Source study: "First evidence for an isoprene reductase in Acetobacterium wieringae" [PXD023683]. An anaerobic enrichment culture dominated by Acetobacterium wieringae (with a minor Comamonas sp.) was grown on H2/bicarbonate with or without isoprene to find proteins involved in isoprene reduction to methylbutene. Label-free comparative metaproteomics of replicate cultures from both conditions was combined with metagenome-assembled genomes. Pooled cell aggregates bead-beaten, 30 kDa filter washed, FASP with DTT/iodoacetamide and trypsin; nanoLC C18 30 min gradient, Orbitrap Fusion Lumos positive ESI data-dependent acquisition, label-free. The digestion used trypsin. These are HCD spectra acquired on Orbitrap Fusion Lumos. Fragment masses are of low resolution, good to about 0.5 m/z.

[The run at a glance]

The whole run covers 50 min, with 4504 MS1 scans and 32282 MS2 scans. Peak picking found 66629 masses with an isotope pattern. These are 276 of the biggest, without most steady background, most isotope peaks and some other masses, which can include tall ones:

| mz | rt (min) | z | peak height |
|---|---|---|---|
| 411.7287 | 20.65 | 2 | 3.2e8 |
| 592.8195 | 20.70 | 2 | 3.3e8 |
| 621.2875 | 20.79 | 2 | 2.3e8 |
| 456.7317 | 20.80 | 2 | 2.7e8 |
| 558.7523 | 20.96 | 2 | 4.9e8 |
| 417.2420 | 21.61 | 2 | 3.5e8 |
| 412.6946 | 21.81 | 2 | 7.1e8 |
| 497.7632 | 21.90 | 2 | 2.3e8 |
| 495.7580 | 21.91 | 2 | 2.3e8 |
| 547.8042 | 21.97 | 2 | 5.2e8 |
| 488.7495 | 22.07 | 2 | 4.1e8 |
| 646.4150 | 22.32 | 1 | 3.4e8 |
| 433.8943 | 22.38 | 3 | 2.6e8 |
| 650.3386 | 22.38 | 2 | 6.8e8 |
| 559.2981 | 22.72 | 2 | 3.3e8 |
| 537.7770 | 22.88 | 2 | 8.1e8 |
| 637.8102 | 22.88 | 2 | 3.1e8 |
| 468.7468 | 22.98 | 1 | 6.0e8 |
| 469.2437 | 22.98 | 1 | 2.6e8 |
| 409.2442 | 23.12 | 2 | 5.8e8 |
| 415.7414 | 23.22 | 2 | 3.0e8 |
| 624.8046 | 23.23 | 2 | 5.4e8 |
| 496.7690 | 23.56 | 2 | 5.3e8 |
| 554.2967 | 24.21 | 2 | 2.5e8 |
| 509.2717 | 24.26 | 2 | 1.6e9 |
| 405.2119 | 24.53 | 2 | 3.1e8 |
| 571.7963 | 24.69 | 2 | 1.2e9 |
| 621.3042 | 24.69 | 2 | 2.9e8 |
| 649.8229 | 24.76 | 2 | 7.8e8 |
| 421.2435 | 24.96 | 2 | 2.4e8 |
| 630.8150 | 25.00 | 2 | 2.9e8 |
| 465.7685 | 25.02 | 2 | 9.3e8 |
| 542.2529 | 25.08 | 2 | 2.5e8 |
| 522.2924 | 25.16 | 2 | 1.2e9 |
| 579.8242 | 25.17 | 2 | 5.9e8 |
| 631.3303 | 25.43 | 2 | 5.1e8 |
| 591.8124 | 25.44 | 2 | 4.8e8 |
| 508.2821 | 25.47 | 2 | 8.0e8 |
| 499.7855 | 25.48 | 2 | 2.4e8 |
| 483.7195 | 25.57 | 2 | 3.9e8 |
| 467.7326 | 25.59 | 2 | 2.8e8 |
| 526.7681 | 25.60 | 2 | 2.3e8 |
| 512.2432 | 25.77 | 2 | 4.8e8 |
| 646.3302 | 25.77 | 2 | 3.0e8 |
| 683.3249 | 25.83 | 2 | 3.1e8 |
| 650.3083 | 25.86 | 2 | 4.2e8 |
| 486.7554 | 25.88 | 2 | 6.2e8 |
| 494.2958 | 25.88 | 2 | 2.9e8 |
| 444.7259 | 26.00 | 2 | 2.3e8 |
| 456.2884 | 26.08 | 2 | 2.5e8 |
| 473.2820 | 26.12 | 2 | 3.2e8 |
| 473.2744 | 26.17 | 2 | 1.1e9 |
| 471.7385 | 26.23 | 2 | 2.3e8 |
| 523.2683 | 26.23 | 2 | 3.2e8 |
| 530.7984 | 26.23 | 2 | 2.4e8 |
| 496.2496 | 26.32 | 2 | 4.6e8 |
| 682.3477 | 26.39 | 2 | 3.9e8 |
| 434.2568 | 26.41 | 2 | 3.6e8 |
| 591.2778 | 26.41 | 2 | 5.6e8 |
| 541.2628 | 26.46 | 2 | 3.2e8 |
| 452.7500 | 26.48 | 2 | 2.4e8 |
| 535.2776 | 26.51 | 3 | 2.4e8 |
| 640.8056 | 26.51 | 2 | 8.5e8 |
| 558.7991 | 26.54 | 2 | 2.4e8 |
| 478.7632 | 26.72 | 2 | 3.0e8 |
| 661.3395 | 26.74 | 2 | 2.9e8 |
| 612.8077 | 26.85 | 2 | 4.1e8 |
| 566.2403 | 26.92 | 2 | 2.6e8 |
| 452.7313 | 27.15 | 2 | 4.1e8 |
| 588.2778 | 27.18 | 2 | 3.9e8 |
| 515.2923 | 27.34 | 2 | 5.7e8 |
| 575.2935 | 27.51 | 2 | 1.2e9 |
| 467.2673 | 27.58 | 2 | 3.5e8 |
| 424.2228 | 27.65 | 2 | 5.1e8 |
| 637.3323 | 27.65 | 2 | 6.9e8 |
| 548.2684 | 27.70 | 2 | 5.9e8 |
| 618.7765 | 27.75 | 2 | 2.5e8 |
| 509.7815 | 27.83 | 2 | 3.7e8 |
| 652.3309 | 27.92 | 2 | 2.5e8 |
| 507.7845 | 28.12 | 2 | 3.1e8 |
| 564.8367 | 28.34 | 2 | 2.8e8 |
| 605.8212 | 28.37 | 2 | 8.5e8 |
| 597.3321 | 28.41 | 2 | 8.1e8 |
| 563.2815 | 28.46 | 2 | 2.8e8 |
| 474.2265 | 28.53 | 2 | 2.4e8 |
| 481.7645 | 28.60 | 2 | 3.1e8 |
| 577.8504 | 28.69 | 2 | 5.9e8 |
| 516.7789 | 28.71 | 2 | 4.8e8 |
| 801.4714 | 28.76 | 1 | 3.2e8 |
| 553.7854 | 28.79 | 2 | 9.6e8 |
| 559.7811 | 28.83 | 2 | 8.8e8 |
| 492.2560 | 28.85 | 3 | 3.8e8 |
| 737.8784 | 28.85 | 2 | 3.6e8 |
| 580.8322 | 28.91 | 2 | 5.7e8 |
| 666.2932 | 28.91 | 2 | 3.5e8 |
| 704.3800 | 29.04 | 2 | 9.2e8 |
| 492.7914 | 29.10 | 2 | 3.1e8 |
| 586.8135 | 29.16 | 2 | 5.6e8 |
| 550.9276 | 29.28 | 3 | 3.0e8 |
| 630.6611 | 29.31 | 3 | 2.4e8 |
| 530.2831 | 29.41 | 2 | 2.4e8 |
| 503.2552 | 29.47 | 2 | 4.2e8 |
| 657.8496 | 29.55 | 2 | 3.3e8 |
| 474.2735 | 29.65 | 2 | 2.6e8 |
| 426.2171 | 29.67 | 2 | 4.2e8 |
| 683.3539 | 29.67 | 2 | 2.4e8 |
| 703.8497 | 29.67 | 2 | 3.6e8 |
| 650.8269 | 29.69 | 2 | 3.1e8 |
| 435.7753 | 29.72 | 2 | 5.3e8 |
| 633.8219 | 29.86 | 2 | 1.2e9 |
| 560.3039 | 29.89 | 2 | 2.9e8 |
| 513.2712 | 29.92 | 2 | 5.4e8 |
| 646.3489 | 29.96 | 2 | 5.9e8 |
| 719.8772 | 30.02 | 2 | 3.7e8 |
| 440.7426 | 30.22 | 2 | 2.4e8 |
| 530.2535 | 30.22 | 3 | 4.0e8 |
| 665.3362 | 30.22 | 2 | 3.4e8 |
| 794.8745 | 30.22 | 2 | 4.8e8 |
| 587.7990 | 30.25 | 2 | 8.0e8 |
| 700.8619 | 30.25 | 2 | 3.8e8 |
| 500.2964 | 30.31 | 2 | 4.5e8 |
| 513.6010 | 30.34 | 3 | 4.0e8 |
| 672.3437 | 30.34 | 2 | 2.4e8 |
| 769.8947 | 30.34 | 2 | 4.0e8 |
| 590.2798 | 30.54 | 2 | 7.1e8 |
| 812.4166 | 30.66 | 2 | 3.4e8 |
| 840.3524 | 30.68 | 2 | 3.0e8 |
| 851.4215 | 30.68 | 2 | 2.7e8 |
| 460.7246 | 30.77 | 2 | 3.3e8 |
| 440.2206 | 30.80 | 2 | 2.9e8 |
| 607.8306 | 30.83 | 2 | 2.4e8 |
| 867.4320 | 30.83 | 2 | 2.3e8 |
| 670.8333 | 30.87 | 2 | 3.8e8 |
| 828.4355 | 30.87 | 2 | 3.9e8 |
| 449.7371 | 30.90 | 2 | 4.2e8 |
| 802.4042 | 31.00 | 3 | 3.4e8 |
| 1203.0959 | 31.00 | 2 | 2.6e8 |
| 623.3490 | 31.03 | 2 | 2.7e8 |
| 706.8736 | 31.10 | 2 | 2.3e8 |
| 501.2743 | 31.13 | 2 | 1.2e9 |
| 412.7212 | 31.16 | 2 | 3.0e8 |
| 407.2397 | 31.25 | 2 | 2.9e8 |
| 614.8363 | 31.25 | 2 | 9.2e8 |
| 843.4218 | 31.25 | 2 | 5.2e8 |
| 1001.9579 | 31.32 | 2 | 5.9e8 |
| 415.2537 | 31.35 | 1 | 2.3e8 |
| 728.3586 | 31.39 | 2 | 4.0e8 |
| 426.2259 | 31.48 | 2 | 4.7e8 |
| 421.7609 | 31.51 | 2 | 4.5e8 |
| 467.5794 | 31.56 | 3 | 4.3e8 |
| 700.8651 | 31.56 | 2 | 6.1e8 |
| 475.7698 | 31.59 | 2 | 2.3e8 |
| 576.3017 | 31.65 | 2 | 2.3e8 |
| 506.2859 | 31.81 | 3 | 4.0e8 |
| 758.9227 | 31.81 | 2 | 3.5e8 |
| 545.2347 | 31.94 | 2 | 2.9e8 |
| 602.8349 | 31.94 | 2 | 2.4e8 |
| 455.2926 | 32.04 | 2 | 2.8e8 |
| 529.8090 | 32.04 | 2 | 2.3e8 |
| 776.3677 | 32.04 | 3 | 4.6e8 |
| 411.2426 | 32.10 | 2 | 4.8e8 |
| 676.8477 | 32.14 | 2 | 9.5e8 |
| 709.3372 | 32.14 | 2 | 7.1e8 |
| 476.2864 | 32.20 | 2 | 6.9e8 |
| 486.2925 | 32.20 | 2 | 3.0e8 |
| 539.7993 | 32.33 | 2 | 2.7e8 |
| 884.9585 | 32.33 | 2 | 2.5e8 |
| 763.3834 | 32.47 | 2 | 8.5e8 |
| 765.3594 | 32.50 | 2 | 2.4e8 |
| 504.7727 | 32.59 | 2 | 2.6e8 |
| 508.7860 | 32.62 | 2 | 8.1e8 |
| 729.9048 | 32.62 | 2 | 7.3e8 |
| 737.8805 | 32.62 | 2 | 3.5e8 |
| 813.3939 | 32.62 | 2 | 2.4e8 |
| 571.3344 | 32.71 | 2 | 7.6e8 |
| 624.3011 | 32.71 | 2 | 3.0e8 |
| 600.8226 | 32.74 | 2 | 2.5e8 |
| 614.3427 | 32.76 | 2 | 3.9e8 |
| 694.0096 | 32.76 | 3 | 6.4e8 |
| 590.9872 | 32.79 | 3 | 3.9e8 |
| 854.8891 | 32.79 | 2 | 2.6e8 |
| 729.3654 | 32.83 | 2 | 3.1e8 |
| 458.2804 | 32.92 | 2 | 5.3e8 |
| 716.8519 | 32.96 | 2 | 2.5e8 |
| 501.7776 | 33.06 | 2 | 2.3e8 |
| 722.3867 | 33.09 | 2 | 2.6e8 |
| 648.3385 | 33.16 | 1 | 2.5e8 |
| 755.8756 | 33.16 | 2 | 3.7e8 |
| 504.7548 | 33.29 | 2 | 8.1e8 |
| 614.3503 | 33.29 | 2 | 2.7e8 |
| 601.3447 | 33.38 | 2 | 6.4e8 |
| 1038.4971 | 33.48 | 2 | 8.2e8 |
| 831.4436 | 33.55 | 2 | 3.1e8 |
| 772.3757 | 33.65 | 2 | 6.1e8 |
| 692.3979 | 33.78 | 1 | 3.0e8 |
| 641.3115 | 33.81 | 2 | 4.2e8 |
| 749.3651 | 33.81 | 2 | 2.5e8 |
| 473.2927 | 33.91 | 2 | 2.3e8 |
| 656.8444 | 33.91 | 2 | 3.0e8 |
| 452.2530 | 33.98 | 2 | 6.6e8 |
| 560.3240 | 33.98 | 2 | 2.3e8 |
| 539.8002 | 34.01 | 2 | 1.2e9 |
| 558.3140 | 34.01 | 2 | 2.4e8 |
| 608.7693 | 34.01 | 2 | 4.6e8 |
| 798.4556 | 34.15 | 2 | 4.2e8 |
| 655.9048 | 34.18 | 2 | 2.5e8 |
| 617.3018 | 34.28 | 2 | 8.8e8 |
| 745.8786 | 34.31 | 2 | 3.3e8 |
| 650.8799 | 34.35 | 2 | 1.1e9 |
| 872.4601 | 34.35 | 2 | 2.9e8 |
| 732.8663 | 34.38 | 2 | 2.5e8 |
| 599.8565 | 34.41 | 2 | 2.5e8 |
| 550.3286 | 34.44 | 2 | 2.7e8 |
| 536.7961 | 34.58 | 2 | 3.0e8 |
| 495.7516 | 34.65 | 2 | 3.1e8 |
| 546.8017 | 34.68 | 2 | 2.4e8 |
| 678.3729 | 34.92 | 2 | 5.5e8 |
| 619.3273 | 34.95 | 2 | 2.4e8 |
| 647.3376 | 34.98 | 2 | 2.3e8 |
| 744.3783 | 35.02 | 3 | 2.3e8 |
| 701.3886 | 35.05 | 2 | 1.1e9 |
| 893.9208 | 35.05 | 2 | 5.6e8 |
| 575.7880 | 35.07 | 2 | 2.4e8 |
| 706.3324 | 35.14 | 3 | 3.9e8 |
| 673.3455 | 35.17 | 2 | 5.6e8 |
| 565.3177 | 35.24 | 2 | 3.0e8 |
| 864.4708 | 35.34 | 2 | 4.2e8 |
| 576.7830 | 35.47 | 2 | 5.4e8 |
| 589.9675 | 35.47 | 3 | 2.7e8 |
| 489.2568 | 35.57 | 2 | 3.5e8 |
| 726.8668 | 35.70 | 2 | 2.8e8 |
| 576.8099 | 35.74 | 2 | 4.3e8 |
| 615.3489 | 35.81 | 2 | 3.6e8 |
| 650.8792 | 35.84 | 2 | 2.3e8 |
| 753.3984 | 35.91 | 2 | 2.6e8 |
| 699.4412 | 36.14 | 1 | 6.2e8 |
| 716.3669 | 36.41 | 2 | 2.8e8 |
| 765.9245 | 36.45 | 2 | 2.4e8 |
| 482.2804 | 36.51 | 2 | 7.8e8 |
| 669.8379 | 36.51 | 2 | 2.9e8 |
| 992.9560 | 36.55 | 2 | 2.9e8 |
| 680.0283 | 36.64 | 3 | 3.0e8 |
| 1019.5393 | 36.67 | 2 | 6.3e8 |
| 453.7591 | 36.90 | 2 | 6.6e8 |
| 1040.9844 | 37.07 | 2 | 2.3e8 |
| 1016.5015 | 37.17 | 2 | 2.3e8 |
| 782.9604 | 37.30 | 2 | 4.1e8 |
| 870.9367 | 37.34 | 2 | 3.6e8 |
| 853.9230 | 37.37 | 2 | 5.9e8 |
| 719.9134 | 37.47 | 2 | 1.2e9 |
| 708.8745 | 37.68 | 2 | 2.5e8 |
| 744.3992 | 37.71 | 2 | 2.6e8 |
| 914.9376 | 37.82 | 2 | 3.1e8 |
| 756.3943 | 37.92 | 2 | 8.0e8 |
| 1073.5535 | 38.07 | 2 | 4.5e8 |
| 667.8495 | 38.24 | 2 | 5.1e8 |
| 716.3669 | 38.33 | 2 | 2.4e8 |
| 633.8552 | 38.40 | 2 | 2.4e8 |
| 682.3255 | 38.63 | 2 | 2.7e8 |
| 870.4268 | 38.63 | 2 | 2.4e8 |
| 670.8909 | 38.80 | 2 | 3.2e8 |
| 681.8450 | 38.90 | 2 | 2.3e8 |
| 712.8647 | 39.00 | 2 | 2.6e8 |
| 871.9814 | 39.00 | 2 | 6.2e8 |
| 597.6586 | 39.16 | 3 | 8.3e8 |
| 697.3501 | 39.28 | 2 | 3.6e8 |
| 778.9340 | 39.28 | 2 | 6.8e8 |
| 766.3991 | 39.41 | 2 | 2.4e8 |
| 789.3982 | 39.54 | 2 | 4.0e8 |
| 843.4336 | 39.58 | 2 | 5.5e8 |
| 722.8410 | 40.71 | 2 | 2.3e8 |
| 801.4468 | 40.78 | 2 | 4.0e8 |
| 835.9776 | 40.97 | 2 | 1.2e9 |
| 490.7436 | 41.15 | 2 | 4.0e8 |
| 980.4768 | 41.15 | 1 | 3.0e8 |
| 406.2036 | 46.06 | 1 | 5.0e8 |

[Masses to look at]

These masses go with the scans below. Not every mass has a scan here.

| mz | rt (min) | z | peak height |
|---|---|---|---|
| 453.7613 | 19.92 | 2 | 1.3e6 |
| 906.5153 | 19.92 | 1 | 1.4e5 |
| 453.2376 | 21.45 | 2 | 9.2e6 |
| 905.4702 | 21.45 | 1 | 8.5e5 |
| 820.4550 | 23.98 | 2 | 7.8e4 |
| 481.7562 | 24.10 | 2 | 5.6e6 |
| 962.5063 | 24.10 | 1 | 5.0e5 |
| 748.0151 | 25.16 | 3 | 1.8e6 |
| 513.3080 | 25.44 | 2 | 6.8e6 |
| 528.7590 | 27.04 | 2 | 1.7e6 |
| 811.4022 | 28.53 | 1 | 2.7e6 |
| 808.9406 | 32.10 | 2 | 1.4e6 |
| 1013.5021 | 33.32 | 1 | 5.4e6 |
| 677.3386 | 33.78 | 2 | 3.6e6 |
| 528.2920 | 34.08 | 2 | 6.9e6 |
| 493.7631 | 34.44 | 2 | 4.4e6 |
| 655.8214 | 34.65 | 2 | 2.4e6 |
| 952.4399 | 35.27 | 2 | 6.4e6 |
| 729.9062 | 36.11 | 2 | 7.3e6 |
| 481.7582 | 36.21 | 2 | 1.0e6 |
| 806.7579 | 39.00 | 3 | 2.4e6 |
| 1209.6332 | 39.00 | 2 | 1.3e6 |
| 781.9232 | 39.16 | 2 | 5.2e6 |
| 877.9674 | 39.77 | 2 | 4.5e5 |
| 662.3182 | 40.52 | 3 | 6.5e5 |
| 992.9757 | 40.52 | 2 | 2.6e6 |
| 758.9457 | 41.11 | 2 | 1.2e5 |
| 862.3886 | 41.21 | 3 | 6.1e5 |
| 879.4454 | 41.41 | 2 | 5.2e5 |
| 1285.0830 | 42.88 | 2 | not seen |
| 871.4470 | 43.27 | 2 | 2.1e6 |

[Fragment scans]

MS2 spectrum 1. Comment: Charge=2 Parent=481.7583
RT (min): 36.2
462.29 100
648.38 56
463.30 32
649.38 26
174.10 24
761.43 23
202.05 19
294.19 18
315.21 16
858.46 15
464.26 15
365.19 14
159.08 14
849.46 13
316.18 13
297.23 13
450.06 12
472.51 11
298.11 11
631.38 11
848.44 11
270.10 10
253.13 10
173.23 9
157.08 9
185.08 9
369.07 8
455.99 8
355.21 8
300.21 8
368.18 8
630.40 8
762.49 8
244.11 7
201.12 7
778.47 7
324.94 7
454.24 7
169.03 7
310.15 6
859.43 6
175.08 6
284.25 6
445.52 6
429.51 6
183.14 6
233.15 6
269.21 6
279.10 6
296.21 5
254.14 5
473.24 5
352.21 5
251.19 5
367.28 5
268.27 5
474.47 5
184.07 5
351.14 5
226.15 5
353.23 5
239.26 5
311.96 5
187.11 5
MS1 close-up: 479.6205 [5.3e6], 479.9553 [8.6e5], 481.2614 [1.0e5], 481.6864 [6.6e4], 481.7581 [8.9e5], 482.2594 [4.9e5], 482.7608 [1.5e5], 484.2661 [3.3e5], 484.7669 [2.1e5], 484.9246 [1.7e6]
Proposed peptides:
* NSLWPAFK [secure, 99%]
Fragment matches:
imm(W)	159.08
a2	174.10
b2-NH3	185.08
b2	202.05
y2	294.19
b3-H2O	297.23
b3	315.21
y3	365.19
y4	462.29
y4 13C	463.30
y5-NH3	631.38
y5	648.38
y5 13C	649.38
y6	761.43
y6 13C	762.49
y7	848.44

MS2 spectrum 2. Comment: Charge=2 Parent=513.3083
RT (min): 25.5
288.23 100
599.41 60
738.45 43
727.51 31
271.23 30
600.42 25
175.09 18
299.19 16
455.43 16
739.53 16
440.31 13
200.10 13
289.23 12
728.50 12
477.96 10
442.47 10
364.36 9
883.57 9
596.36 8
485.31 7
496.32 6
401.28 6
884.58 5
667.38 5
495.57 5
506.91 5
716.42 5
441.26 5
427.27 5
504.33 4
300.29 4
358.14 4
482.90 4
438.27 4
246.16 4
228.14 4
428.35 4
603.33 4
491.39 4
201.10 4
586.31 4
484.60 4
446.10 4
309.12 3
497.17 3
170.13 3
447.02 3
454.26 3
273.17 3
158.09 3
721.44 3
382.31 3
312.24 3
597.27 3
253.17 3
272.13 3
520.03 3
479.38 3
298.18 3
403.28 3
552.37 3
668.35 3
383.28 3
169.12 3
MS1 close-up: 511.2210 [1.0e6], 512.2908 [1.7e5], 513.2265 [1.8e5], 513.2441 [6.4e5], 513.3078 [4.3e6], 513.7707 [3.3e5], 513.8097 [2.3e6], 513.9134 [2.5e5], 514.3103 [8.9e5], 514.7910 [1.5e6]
Proposed peptides:
* AAGVKPVDIR [secure, 99%]
Fragment matches:
y1-NH3	158.09
y1	175.09
b3	200.10
a4 or y2-NH3	271.23
y2	288.23
b4	299.19
y6++	364.36
y3	403.28
b5	427.27
y8++	442.47
y9++	477.96
y4-NH3	485.31
a6	496.32
y5	599.41
y5 13C	600.42
b8-NH3	721.44
y6	727.51
y6 13C	728.50
b8	738.45
b8 13C	739.53
y8	883.57
y8 13C	884.58

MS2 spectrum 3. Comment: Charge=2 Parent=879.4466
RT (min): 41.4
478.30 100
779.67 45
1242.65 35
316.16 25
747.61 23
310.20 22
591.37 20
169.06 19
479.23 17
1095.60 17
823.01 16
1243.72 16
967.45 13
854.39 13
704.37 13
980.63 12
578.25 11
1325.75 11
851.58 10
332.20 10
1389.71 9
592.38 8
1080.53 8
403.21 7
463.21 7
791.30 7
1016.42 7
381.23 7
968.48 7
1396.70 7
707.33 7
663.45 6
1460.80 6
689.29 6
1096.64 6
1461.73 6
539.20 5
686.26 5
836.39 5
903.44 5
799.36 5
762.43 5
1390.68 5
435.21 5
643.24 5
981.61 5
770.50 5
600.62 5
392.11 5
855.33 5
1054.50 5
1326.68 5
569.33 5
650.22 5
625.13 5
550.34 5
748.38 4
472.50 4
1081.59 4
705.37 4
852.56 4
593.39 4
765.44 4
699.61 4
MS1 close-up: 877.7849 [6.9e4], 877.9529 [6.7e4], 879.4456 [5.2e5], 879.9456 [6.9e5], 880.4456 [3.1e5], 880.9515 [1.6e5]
Proposed peptides:
* ISPAM[Oxidation]FDEFILPAYK [secure, 99%]
Fragment matches:
y2	310.20
y3	381.23
y4	478.30
y4 13C	479.23
y5	591.37
y5 13C	592.38
b6	663.45
y6	704.37
y6 13C	705.37
y13++	779.67
y14++	823.01
y7	851.58
y7 13C	852.56
y8	980.63
y8 13C	981.61
b9	1054.50
y9	1095.60
y9 13C	1096.64
y10	1242.65
y10 13C	1243.72
y11	1389.71
y11 13C	1390.68
y12	1460.80
y12 13C	1461.73

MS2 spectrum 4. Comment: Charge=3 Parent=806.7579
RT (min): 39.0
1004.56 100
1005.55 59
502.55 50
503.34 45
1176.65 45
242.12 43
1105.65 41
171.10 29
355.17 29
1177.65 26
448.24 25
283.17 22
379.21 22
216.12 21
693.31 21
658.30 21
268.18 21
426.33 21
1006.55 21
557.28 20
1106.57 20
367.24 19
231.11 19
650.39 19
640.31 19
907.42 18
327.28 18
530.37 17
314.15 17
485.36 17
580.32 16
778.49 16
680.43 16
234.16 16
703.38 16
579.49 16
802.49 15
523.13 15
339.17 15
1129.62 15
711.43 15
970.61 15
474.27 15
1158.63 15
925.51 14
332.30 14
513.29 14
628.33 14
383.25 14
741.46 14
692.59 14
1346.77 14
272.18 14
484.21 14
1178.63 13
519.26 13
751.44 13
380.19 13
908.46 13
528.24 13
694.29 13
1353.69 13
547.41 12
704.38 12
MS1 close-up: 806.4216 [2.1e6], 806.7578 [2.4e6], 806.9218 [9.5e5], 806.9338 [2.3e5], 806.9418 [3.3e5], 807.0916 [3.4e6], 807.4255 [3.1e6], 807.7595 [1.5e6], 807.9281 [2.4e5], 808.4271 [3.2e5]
Proposed peptides:
* AVTETPVAVGFGIATPEQAMTISK [secure, 99%]
Fragment matches:
b2	171.10
y2	234.16
b3	272.18
b4-H2O	383.25
y4	448.24
a5	474.27
b5-H2O	484.21
b5 or y9++	502.55
y5	579.49
y6	650.39
b7-H2O	680.43
a8	741.46
b8-H2O	751.44
y7	778.49
y8	907.42
y8 13C	908.46
b10	925.51
y9	1004.56
y9 13C	1005.55
y10	1105.65
y10 13C	1106.57
b12	1129.62
y11-H2O	1158.63
y11	1176.65
y11 13C	1177.65
y13	1346.77

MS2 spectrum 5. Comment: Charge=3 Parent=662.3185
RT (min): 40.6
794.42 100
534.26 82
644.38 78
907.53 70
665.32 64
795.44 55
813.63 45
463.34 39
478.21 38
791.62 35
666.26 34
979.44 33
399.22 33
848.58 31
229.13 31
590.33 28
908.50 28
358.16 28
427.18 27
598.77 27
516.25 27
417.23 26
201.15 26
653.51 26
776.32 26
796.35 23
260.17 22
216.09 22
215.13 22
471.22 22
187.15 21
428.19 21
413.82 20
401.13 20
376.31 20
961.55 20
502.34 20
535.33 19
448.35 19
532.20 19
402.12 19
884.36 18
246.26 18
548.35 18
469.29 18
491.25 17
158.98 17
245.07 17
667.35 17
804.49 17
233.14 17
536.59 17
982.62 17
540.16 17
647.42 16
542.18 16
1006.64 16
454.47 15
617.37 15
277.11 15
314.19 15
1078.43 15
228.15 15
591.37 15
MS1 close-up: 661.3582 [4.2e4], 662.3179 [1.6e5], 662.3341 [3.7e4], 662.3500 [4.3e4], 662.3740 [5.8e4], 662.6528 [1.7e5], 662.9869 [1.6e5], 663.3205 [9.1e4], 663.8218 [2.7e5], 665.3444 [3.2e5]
Proposed peptides:
* IDEISYEEVLEMASTGAK [secure, 99%]
Fragment matches:
a2 or y2-NH3	201.15
b2	229.13
b3	358.16
y4	376.31
y9++	454.47
y5	463.34
b4	471.22
y6-H2O	516.25
y6	534.26
y6 13C	535.33
y7	665.32
y7 13C	666.26
y8-H2O	776.32
y8	794.42
y8 13C	795.44
b16++	884.36
y9	907.53
y9 13C	908.50
b8	979.44
y10	1006.64
b9	1078.43

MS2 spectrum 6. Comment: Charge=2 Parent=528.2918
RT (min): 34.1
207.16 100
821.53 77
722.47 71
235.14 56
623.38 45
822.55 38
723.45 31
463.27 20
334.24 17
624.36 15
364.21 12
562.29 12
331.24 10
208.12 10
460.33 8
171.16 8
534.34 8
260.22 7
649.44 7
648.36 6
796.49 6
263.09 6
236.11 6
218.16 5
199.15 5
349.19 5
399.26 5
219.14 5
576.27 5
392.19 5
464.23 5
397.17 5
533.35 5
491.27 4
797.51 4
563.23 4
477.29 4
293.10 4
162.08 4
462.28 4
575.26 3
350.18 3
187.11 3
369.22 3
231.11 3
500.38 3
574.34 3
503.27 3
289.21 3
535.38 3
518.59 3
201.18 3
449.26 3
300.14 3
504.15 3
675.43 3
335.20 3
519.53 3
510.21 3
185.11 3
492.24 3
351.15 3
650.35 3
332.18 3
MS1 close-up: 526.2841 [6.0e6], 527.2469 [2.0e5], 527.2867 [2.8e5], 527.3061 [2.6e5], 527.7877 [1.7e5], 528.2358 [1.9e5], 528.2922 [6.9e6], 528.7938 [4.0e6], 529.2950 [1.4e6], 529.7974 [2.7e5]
Proposed peptides:
* SFVVYEAIK [secure, 99%]
Fragment matches:
a2	207.16
b2	235.14
y2	260.22
y3	331.24
b3	334.24
y4	460.33
y5	623.38
y5 13C	624.36
y6	722.47
y6 13C	723.45
b7	796.49
y7	821.53
y7 13C	822.55

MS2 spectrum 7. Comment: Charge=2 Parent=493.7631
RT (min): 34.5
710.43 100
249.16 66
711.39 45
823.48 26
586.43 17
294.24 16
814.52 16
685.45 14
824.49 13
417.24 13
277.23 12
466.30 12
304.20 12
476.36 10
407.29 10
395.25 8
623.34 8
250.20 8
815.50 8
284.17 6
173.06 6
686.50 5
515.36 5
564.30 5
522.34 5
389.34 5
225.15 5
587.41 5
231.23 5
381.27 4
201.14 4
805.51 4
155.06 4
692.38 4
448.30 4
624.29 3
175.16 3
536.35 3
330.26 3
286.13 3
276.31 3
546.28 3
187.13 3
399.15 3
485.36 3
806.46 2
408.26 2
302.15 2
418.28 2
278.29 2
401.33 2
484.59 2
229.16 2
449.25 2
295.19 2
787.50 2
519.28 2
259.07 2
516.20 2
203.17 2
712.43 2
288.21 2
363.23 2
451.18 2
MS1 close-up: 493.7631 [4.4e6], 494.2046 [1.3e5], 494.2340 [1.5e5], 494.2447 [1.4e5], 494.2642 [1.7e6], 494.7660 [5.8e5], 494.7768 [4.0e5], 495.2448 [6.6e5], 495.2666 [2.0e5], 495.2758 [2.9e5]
Proposed peptides:
* YLSTDLFK [secure, 99%]
Fragment matches:
a2	249.16
b2	277.23
y2	294.24
y3-H2O	389.34
y3	407.29
y3 13C	408.26
y4	522.34
y5	623.34
y5 13C	624.29
y6-H2O	692.38
y6	710.43
y6 13C	711.39
y7-H2O	805.51
y7	823.48
y7 13C	824.49

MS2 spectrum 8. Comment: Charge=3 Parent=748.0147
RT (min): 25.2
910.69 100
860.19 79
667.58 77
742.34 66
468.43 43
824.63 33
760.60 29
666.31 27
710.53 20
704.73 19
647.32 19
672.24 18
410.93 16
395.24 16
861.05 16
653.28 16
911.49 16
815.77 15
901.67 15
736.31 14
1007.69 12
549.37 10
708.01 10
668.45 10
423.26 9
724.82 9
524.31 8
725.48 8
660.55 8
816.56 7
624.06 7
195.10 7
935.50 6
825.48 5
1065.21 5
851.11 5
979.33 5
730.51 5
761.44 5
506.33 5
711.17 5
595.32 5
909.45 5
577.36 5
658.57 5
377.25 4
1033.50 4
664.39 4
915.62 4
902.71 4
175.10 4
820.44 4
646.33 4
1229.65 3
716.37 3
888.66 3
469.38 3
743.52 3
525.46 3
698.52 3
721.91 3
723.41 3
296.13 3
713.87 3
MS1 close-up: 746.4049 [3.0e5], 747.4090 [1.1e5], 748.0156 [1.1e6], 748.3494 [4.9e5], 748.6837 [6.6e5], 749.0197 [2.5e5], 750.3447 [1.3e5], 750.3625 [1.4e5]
Proposed peptides:
* IDGHTAQADSPVDDRDLSSSR [secure, 99%]
Fragment matches:
a4	395.24
y7++	410.93
b4	423.26
y8++	468.43
b5-H2O	506.33
b5	524.31
b5 13C	525.46
y5	549.37
b6-H2O	577.36
b6	595.32
y11++	624.06
y6-H2O	646.33
y6-NH3 or y18-H2O+++	647.32
y18+++	653.28
y6	664.39
y12++	667.58
y19+++	672.24
y20+++	710.53
b7	723.41
y13++	724.82
prec-H2O+++	742.34
y14++	760.60
y15-H2O++ or y15-NH3++	815.77
y7	820.44
y15++	824.63
y16++	860.19
y17-H2O++	901.67
b9	909.45
y17++	910.69
y8	935.50
y19++	1007.69
y9-NH3	1033.50
y20++	1065.21

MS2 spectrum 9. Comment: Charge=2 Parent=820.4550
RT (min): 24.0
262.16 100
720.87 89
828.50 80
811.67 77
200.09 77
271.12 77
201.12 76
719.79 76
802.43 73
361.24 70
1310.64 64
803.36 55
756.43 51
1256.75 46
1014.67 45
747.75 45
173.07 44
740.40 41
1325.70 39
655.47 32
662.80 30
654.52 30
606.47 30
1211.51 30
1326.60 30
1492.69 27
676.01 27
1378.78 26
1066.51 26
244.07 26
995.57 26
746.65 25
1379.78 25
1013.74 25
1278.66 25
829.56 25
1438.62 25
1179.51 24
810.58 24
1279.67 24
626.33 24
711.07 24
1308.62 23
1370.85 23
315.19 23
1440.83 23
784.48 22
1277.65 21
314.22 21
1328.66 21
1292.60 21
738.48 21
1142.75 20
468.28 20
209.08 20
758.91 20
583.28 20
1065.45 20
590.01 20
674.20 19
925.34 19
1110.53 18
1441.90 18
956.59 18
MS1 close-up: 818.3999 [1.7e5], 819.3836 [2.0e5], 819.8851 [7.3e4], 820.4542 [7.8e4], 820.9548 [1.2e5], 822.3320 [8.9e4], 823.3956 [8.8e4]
Proposed peptides:
* AQALNEGKPEKIVDK [secure, 99%]
Fragment matches:
b2	200.09
y2-H2O	244.07
y2	262.16
b3	271.12
y3	361.24
y13++	720.87
a8	784.48
y7-H2O	810.58
prec-H2O++	811.67
y7	828.50
y7 13C	829.56
y8	956.59
y9-H2O	995.57
y9	1013.74
y10	1142.75
y11	1256.75
b13	1378.78
b13 13C	1379.78
y13	1440.83
y13 13C	1441.90

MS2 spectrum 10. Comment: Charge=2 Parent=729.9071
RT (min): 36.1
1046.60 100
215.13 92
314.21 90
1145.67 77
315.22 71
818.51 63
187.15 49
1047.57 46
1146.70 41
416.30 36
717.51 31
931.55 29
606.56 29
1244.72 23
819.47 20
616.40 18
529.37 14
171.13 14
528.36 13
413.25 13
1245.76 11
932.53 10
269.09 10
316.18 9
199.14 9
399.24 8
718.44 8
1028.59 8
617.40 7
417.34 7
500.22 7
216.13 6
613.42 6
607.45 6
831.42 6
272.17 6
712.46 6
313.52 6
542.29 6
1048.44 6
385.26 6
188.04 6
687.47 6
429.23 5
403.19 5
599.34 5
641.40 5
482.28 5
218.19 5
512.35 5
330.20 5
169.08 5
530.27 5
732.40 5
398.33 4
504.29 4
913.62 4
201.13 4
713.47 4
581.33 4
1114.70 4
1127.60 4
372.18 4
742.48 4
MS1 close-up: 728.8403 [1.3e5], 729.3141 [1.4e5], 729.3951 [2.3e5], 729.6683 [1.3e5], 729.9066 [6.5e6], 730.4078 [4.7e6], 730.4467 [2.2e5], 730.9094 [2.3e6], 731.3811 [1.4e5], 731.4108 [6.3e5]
Proposed peptides:
* DVVVDITTSITPAK [secure, 99%]
Fragment matches:
a2	187.15
y2-NH3	201.13
b2	215.13
y2	218.19
b3	314.21
a4	385.26
y4-H2O	398.33
y4-NH3	399.24
b4	413.25
y4	416.30
y4 13C	417.34
a5	500.22
y5-NH3	512.35
b5	528.36
y5	529.37
y5 13C	530.27
y6-NH3	599.34
a6	613.42
y6	616.40
y6 13C	617.40
b6	641.40
y7	717.51
y7 13C	718.44
b7	742.48
y8	818.51
y8 13C	819.47
y9-H2O	913.62
y9	931.55
y9 13C	932.53
y10-H2O	1028.59
y10	1046.60
y10 13C	1047.57
y11	1145.67
y11 13C	1146.70
y12	1244.72
y12 13C	1245.76

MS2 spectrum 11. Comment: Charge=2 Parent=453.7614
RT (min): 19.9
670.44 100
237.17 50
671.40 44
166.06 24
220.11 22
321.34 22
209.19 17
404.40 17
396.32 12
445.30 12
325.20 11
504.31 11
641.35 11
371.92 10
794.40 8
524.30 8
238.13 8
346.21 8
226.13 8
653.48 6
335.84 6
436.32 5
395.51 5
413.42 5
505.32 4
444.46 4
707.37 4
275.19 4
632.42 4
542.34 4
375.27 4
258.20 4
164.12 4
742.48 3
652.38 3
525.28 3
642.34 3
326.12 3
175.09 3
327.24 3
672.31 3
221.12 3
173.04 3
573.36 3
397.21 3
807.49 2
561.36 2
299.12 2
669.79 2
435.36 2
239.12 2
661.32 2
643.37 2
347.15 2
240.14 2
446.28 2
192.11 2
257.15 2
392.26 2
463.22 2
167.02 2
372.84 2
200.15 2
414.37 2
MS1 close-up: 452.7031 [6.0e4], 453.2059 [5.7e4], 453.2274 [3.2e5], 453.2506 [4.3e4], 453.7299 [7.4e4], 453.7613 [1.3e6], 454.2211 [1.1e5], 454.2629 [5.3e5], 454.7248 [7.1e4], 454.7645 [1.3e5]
Proposed peptides:
* VHPQVAQK [secure, 99%]
Fragment matches:
a2	209.19
b2-NH3	220.11
b2	237.17
y2-H2O	257.15
y2-NH3	258.20
y2	275.19
y3	346.21
y7++	404.40
b5	561.36
y5	573.36
b6	632.42
y6-NH3	653.48
y6	670.44
y6 13C	671.40
b7-H2O	742.48
y7	807.49

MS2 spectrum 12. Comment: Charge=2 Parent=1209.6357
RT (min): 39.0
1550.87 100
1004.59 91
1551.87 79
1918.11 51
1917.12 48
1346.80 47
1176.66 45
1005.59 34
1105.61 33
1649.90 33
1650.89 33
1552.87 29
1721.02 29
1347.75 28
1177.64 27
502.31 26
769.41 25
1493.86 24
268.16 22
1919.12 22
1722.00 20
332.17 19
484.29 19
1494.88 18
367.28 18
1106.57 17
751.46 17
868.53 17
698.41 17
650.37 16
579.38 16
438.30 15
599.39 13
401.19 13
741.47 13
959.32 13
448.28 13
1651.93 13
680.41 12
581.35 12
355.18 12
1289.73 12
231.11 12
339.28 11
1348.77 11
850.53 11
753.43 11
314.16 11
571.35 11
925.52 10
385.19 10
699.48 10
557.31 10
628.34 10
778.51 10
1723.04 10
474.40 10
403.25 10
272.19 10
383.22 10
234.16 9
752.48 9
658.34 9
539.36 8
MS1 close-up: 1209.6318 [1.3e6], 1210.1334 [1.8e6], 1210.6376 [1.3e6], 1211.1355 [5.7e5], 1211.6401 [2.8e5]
Same neutral mass as scan 4, at another charge and at about the same time. Shared peaks include scan 4's y4, y5, y6, y7, y9, y10, y11 and y13.
Proposed peptides:
* AVTETPVAVGFGIATPEQAMTISK [secure, 99%]
Fragment matches:
y2	234.16
b3	272.19
b4-H2O	383.22
b4	401.19
y4	448.28
a5	474.40
b5-H2O	484.29
b5	502.31
a6	571.35
y5	579.38
b6-H2O	581.35
b6	599.39
y6	650.37
b7-H2O	680.41
b7	698.41
a8	741.47
b8-H2O	751.46
b8-H2O 13C	752.48
b8	769.41
y7	778.51
b9-H2O	850.53
b9	868.53
b10	925.52
y19++	959.32
y9	1004.59
y9 13C	1005.59
y10	1105.61
y10 13C	1106.57
y11	1176.66
y11 13C	1177.64
y12	1289.73
y13	1346.80
y13 13C	1347.75
y14	1493.86
y14 13C	1494.88
y15	1550.87
y15 13C	1551.87
y16	1649.90
y16 13C	1650.89
y17	1721.02
y17 13C	1722.00
y19	1917.12
y19 13C	1918.11

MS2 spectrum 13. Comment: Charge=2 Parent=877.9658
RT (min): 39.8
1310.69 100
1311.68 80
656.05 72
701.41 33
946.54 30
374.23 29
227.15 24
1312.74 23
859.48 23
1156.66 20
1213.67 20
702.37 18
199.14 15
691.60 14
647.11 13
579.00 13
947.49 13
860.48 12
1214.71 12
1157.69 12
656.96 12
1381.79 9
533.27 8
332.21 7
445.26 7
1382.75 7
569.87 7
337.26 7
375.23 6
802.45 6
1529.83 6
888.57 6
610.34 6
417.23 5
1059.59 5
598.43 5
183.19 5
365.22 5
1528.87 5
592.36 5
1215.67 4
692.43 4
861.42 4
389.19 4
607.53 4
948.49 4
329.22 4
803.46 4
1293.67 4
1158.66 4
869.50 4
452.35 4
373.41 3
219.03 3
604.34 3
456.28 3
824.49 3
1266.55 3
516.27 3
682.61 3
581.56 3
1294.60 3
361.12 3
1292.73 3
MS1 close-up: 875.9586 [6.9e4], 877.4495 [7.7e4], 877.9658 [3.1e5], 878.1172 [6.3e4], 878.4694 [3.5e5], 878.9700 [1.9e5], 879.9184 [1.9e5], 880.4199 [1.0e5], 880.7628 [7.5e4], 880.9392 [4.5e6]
Proposed peptides:
* LIFAPGPLSGTPAPCASR [secure, 99%]
Fragment matches:
a2	199.14
b2	227.15
b3	374.23
b3 13C	375.23
b4	445.26
y5-NH3	516.27
y5	533.27
y12-H2O++	569.87
y12++	579.00
b6-H2O	581.56
y6	604.34
y13++	607.53
y14-H2O++	647.11
y14++	656.05
y15++	691.60
y7	701.41
y7 13C	702.37
y8	802.45
y8 13C	803.46
y9	859.48
y9 13C	860.48
y10	946.54
y10 13C	947.49
y11	1059.59
y12	1156.66
y12 13C	1157.69
y13	1213.67
y13 13C	1214.71
y14-H2O	1292.73
y14-NH3	1293.67
y14-NH3 13C	1294.60
y14	1310.69
y14 13C	1311.68
y15	1381.79
y15 13C	1382.75
y16	1528.87

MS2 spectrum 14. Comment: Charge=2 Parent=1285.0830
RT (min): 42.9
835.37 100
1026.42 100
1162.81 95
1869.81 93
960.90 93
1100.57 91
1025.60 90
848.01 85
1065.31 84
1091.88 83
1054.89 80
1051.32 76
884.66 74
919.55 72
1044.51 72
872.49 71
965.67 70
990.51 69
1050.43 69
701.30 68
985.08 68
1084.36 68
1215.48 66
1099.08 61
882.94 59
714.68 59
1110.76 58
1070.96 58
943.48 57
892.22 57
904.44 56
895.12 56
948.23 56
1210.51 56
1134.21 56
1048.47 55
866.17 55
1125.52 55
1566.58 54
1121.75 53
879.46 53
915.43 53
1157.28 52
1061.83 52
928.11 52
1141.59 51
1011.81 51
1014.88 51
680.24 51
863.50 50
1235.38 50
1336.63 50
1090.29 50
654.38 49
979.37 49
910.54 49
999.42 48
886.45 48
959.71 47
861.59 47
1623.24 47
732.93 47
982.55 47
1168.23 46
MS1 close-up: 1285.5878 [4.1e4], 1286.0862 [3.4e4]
Proposed peptides:
* EILMDVGSSAAGYGFEYVASTMDR [outside chance, 30%]
* SAESEFM[Oxidation]PETASAALQDSPRWSR [outside chance, 20%]
* DIIM[Oxidation]DVGTAAAGYGFEYVASTMDR [outside chance, 10%]
Fragment matches (first sequence):
y6	680.24
b6	701.30
y14	1566.58

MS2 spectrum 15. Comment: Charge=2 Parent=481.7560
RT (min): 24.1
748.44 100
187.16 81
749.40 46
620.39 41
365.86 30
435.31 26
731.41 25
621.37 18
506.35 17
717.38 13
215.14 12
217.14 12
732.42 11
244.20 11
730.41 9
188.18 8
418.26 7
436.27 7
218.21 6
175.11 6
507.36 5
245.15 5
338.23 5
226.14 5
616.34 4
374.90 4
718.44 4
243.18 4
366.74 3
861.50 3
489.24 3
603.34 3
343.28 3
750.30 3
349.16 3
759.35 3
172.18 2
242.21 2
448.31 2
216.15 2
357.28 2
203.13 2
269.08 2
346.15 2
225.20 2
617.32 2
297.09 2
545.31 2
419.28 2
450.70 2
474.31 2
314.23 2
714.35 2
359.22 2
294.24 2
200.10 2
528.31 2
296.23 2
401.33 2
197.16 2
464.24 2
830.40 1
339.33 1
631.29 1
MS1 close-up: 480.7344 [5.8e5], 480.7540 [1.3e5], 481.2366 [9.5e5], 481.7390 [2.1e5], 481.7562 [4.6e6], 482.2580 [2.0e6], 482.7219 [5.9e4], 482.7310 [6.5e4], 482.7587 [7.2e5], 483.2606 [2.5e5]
Proposed peptides:
* TIQNAPYR [secure, 99%]
Fragment matches:
y1	175.11
a2	187.16
b2	215.14
y2	338.23
b3	343.28
y6++	374.90
y3-NH3	418.26
y3-NH3 13C	419.28
y3	435.31
y3 13C	436.27
y4-NH3	489.24
y4	506.35
y4 13C	507.36
b5	528.31
y5-NH3	603.34
y5	620.39
y5 13C	621.37
y6-H2O	730.41
y6-NH3	731.41
y6-NH3 13C	732.42
y6	748.44
y6 13C	749.40
y7	861.50

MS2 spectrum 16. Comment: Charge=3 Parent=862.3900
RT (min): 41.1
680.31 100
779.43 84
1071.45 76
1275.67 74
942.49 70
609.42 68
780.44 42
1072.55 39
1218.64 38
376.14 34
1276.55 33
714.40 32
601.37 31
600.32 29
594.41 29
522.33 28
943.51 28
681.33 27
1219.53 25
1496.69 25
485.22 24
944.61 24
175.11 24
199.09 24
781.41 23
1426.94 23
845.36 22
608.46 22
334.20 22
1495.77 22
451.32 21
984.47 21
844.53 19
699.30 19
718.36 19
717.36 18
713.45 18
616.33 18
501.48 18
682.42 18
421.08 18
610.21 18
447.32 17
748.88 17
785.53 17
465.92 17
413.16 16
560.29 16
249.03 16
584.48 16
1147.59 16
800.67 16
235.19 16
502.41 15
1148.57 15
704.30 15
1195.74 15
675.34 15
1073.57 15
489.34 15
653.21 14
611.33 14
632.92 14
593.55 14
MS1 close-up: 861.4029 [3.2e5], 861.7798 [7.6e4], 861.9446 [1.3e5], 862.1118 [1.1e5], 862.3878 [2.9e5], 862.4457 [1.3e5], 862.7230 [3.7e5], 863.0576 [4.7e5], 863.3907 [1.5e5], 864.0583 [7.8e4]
Proposed peptides:
* EILM[Oxidation]DVGSSAAGYGFEYVASTMDR [secure, 99%]
Fragment matches:
y1	175.11
b4-H2O	485.22
y4	522.33
b5-H2O	600.32
y5	609.42
b14-H2O++	675.34
y6	680.31
y6 13C	681.33
b6-H2O	699.30
b6	717.36
y7	779.43
y7 13C	780.44
y8	942.49
y8 13C	943.51
y19++	984.47
y9	1071.45
y9 13C	1072.55
b12	1147.59
y10	1218.64
y10 13C	1219.53
y11	1275.67
y11 13C	1276.55
y13	1495.77
b15-H2O	1496.69

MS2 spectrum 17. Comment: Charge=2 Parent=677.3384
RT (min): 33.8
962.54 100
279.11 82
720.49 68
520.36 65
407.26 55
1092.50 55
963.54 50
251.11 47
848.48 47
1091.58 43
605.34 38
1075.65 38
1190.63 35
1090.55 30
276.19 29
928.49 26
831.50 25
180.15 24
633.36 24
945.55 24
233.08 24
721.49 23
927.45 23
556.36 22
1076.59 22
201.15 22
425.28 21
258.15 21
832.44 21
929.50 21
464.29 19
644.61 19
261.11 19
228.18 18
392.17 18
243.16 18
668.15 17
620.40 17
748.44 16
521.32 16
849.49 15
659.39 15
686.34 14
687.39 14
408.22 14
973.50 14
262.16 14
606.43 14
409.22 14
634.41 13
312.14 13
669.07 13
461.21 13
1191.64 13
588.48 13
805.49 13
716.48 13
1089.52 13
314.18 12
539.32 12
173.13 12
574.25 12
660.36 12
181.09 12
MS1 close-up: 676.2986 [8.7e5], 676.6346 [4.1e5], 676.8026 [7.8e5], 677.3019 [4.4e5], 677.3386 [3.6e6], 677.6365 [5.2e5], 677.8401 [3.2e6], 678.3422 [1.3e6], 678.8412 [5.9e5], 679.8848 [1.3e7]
Proposed peptides:
* YDINQSILMEK [secure, 99%]
Fragment matches:
a2	251.11
y2-H2O	258.15
b2-H2O	261.11
y2	276.19
b2	279.11
b3	392.17
y3	407.26
y3 13C	408.22
y4	520.36
y4 13C	521.32
y5	633.36
y6	720.49
y6 13C	721.49
y7-NH3	831.50
y7	848.48
y7 13C	849.49
y8-NH3	945.55
y8	962.54
y8 13C	963.54
y9	1075.65
y9 13C	1076.59
y10	1190.63
y10 13C	1191.64

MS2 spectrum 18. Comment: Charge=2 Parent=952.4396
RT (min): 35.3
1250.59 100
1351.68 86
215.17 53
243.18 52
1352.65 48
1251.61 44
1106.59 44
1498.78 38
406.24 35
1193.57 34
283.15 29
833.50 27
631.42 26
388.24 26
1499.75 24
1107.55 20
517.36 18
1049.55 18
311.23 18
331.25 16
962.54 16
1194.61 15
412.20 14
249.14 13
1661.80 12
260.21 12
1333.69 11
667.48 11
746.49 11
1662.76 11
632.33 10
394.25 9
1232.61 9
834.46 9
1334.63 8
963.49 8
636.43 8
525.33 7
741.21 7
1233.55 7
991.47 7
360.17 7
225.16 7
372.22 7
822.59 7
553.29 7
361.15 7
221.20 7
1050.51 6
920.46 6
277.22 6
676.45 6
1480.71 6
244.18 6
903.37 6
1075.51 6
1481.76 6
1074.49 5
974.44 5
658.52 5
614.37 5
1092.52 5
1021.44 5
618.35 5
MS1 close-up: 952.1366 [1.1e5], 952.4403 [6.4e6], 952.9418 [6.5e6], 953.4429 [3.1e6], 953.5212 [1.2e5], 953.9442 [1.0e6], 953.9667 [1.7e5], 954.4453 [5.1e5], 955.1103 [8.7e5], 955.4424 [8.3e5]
Proposed peptides:
* EIYFTGSGSESDNWAIK [secure, 99%]
Fragment matches:
a2	215.17
b2-H2O	225.16
b2	243.18
y2	260.21
y3	331.25
b3-H2O	388.24
b3	406.24
y4	517.36
b4	553.29
y5-NH3	614.37
y5	631.42
y5 13C	632.33
b5-H2O	636.43
y13-H2O++	667.48
y13++	676.45
y6	746.49
y15-H2O++	822.59
y7	833.50
y7 13C	834.46
y8	962.54
y8 13C	963.49
y9	1049.55
y9 13C	1050.51
y10	1106.59
y10 13C	1107.55
y11	1193.57
y11 13C	1194.61
y12-H2O	1232.61
y12	1250.59
y12 13C	1251.61
y13-H2O	1333.69
y13	1351.68
y13 13C	1352.65
y14-H2O	1480.71
y14	1498.78
y14 13C	1499.75
y15	1661.80
y15 13C	1662.76

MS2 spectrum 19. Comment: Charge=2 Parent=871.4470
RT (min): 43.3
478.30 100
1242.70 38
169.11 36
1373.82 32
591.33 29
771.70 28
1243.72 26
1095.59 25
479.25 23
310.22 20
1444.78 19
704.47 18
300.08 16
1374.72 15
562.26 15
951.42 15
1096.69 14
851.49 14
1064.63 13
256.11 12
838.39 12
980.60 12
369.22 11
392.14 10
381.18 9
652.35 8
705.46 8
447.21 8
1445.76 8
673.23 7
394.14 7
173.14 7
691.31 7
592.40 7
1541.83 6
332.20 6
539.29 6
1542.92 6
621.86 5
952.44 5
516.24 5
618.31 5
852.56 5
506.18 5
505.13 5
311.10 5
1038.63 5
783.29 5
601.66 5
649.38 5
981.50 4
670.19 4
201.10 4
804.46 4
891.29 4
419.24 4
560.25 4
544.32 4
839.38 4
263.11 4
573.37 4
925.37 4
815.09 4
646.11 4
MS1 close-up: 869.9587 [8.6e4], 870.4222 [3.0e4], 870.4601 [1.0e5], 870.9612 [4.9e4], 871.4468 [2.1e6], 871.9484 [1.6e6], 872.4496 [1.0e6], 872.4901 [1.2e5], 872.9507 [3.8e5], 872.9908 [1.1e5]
Relative to scan 3, this peptide measures about 16.00 Da lighter. Shared peaks include scan 3's y3, y4, y5, y6, y7, y8, y9 and y10. Shifted by that mass, divided by the ion's charge: scan 3's b9 to 1038.63, y11 to 1373.82, y12 to 1444.78, y13++ to 771.70, y14++ to 815.09.
Proposed peptides:
* ISPAMFDEFILPAYK [secure, 99%]
Fragment matches:
a2	173.14
b2	201.10
y2	310.22
b4	369.22
y3	381.18
y4	478.30
y4 13C	479.25
y9-H2O++	539.29
y5-H2O	573.37
y5	591.33
y5 13C	592.40
y10++	621.86
y6	704.47
y6 13C	705.46
y13++	771.70
y14++	815.09
y7	851.49
y7 13C	852.56
b8	891.29
y8	980.60
y8 13C	981.50
b9	1038.63
y9	1095.59
y9 13C	1096.69
y10	1242.70
y10 13C	1243.72
y11	1373.82
y11 13C	1374.72
y12	1444.78
y12 13C	1445.76
y13	1541.83
y13 13C	1542.92

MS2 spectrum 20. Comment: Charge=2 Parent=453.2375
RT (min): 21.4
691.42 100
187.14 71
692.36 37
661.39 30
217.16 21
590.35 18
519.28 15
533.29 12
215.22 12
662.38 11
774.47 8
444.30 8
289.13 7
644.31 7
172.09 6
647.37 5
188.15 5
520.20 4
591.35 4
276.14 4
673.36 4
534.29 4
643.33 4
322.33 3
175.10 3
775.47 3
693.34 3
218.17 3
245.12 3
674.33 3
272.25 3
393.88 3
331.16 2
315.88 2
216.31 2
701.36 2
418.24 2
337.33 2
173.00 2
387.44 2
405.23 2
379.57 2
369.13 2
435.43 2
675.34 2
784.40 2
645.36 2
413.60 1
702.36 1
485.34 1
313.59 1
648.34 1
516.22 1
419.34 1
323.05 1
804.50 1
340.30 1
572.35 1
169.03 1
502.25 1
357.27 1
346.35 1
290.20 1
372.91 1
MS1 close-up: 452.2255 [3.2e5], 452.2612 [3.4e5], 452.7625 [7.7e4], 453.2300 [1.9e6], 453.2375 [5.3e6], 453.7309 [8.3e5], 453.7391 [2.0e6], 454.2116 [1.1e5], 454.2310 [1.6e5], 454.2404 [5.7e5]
Proposed peptides:
* TITATENR [secure, 99%]
Fragment matches:
y1	175.10
a2	187.14
b2	215.22
y2-NH3	272.25
y2	289.13
prec-H2O++	444.30
y4	519.28
y4 13C	520.20
y5	590.35
y5 13C	591.35
y6-H2O	673.36
y6	691.42
y6 13C	692.36

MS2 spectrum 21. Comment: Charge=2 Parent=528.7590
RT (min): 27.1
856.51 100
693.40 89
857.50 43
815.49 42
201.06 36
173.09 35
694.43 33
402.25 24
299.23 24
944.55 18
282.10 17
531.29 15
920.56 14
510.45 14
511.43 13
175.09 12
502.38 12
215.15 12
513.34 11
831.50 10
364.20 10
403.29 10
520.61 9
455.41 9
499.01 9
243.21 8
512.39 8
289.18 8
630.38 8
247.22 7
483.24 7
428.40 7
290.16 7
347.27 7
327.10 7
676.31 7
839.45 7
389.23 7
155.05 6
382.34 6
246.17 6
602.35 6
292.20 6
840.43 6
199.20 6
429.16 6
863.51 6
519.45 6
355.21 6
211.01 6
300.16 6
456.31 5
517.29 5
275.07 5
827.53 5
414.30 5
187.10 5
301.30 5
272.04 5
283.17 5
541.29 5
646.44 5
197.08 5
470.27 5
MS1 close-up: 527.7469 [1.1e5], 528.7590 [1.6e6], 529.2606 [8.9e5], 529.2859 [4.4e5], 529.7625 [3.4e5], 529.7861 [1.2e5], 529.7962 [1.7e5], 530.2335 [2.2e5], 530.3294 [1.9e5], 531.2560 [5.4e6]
Proposed peptides:
* AEYYQINR [probable, 95%]
Fragment matches:
a2	173.09
y1	175.09
b2	201.06
y2	289.18
b3	364.20
y3	402.25
y4-NH3	513.34
y5-NH3	676.31
y5	693.40
y5 13C	694.43
y6-NH3	839.45
y6	856.51
y6 13C	857.50

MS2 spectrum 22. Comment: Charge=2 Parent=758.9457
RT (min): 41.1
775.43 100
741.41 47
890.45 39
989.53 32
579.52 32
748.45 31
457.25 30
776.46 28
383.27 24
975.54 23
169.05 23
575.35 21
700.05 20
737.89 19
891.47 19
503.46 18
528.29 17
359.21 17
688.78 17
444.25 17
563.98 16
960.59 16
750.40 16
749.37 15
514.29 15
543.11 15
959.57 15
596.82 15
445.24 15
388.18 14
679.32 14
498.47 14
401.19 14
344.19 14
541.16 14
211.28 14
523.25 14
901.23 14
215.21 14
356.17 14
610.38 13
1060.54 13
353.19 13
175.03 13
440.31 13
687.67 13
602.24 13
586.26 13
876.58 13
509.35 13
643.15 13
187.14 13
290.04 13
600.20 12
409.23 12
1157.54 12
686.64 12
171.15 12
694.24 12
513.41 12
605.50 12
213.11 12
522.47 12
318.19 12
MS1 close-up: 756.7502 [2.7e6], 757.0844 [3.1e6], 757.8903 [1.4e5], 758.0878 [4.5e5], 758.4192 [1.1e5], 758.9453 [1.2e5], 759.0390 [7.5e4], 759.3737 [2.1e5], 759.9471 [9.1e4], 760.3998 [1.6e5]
Proposed peptides: no reliable match

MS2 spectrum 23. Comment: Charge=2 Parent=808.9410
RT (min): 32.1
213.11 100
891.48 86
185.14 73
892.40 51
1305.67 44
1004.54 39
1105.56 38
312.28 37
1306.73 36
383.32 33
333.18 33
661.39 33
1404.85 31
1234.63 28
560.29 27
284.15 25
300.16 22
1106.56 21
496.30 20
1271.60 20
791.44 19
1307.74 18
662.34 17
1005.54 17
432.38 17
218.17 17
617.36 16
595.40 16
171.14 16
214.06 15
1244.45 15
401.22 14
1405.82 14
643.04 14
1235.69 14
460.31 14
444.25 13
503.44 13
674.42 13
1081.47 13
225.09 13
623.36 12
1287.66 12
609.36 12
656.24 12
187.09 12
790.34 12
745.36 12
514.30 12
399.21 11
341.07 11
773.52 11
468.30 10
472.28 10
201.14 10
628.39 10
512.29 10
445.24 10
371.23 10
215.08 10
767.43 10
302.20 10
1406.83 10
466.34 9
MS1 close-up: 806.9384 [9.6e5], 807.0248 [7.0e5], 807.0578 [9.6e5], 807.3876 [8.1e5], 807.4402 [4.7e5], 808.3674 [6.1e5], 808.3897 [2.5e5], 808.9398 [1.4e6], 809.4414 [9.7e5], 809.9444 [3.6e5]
Proposed peptides:
* VIVAETITETGAVDAK [secure, 99%]
Fragment matches:
a2	185.14
y2-NH3	201.14
b2	213.11
y2	218.17
b3	312.28
y3	333.18
b4	383.32
y4	432.38
y5	503.44
b5	512.29
y6	560.29
b6-H2O	595.40
y7	661.39
y7 13C	662.34
y8	790.34
y9	891.48
y9 13C	892.40
y10	1004.54
y10 13C	1005.54
y11	1105.56
y11 13C	1106.56
y12	1234.63
y12 13C	1235.69
y13-H2O	1287.66
y13	1305.67
y13 13C	1306.73
y14	1404.85
y14 13C	1405.82

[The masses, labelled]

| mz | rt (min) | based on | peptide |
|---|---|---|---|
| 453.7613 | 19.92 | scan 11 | VHPQVAQK |
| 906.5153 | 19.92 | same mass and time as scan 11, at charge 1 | VHPQVAQK |
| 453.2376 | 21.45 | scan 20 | TITATENR |
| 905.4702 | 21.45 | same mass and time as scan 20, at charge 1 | TITATENR |
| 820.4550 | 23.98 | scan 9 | AQALNEGKPEKIVDK |
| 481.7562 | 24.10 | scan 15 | TIQNAPYR |
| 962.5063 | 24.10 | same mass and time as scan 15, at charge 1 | TIQNAPYR |
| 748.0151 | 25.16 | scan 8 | IDGHTAQADSPVDDRDLSSSR |
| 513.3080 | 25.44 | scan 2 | AAGVKPVDIR |
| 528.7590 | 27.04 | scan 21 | AEYYQINR |
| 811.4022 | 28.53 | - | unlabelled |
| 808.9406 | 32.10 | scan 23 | VIVAETITETGAVDAK |
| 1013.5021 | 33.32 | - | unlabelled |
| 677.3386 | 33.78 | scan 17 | YDINQSILMEK |
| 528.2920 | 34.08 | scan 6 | SFVVYEAIK |
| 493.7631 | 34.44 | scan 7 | YLSTDLFK |
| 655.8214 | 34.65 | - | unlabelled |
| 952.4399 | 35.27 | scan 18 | EIYFTGSGSESDNWAIK |
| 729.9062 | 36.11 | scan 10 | DVVVDITTSITPAK |
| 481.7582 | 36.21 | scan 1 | NSLWPAFK |
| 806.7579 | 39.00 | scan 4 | AVTETPVAVGFGIATPEQAMTISK |
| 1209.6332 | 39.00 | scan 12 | AVTETPVAVGFGIATPEQAMTISK |
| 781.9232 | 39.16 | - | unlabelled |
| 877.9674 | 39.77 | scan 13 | LIFAPGPLSGTPAPCASR |
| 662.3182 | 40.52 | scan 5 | IDEISYEEVLEMASTGAK |
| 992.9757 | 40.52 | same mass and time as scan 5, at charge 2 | IDEISYEEVLEMASTGAK |
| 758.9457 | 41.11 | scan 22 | unlabelled |
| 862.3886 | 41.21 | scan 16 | EILM[Oxidation]DVGSSAAGYGFEYVASTMDR |
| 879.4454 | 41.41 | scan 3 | ISPAM[Oxidation]FDEFILPAYK |
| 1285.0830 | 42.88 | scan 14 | EILMDVGSSAAGYGFEYVASTMDR (only a guess) |
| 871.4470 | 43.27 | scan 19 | ISPAMFDEFILPAYK |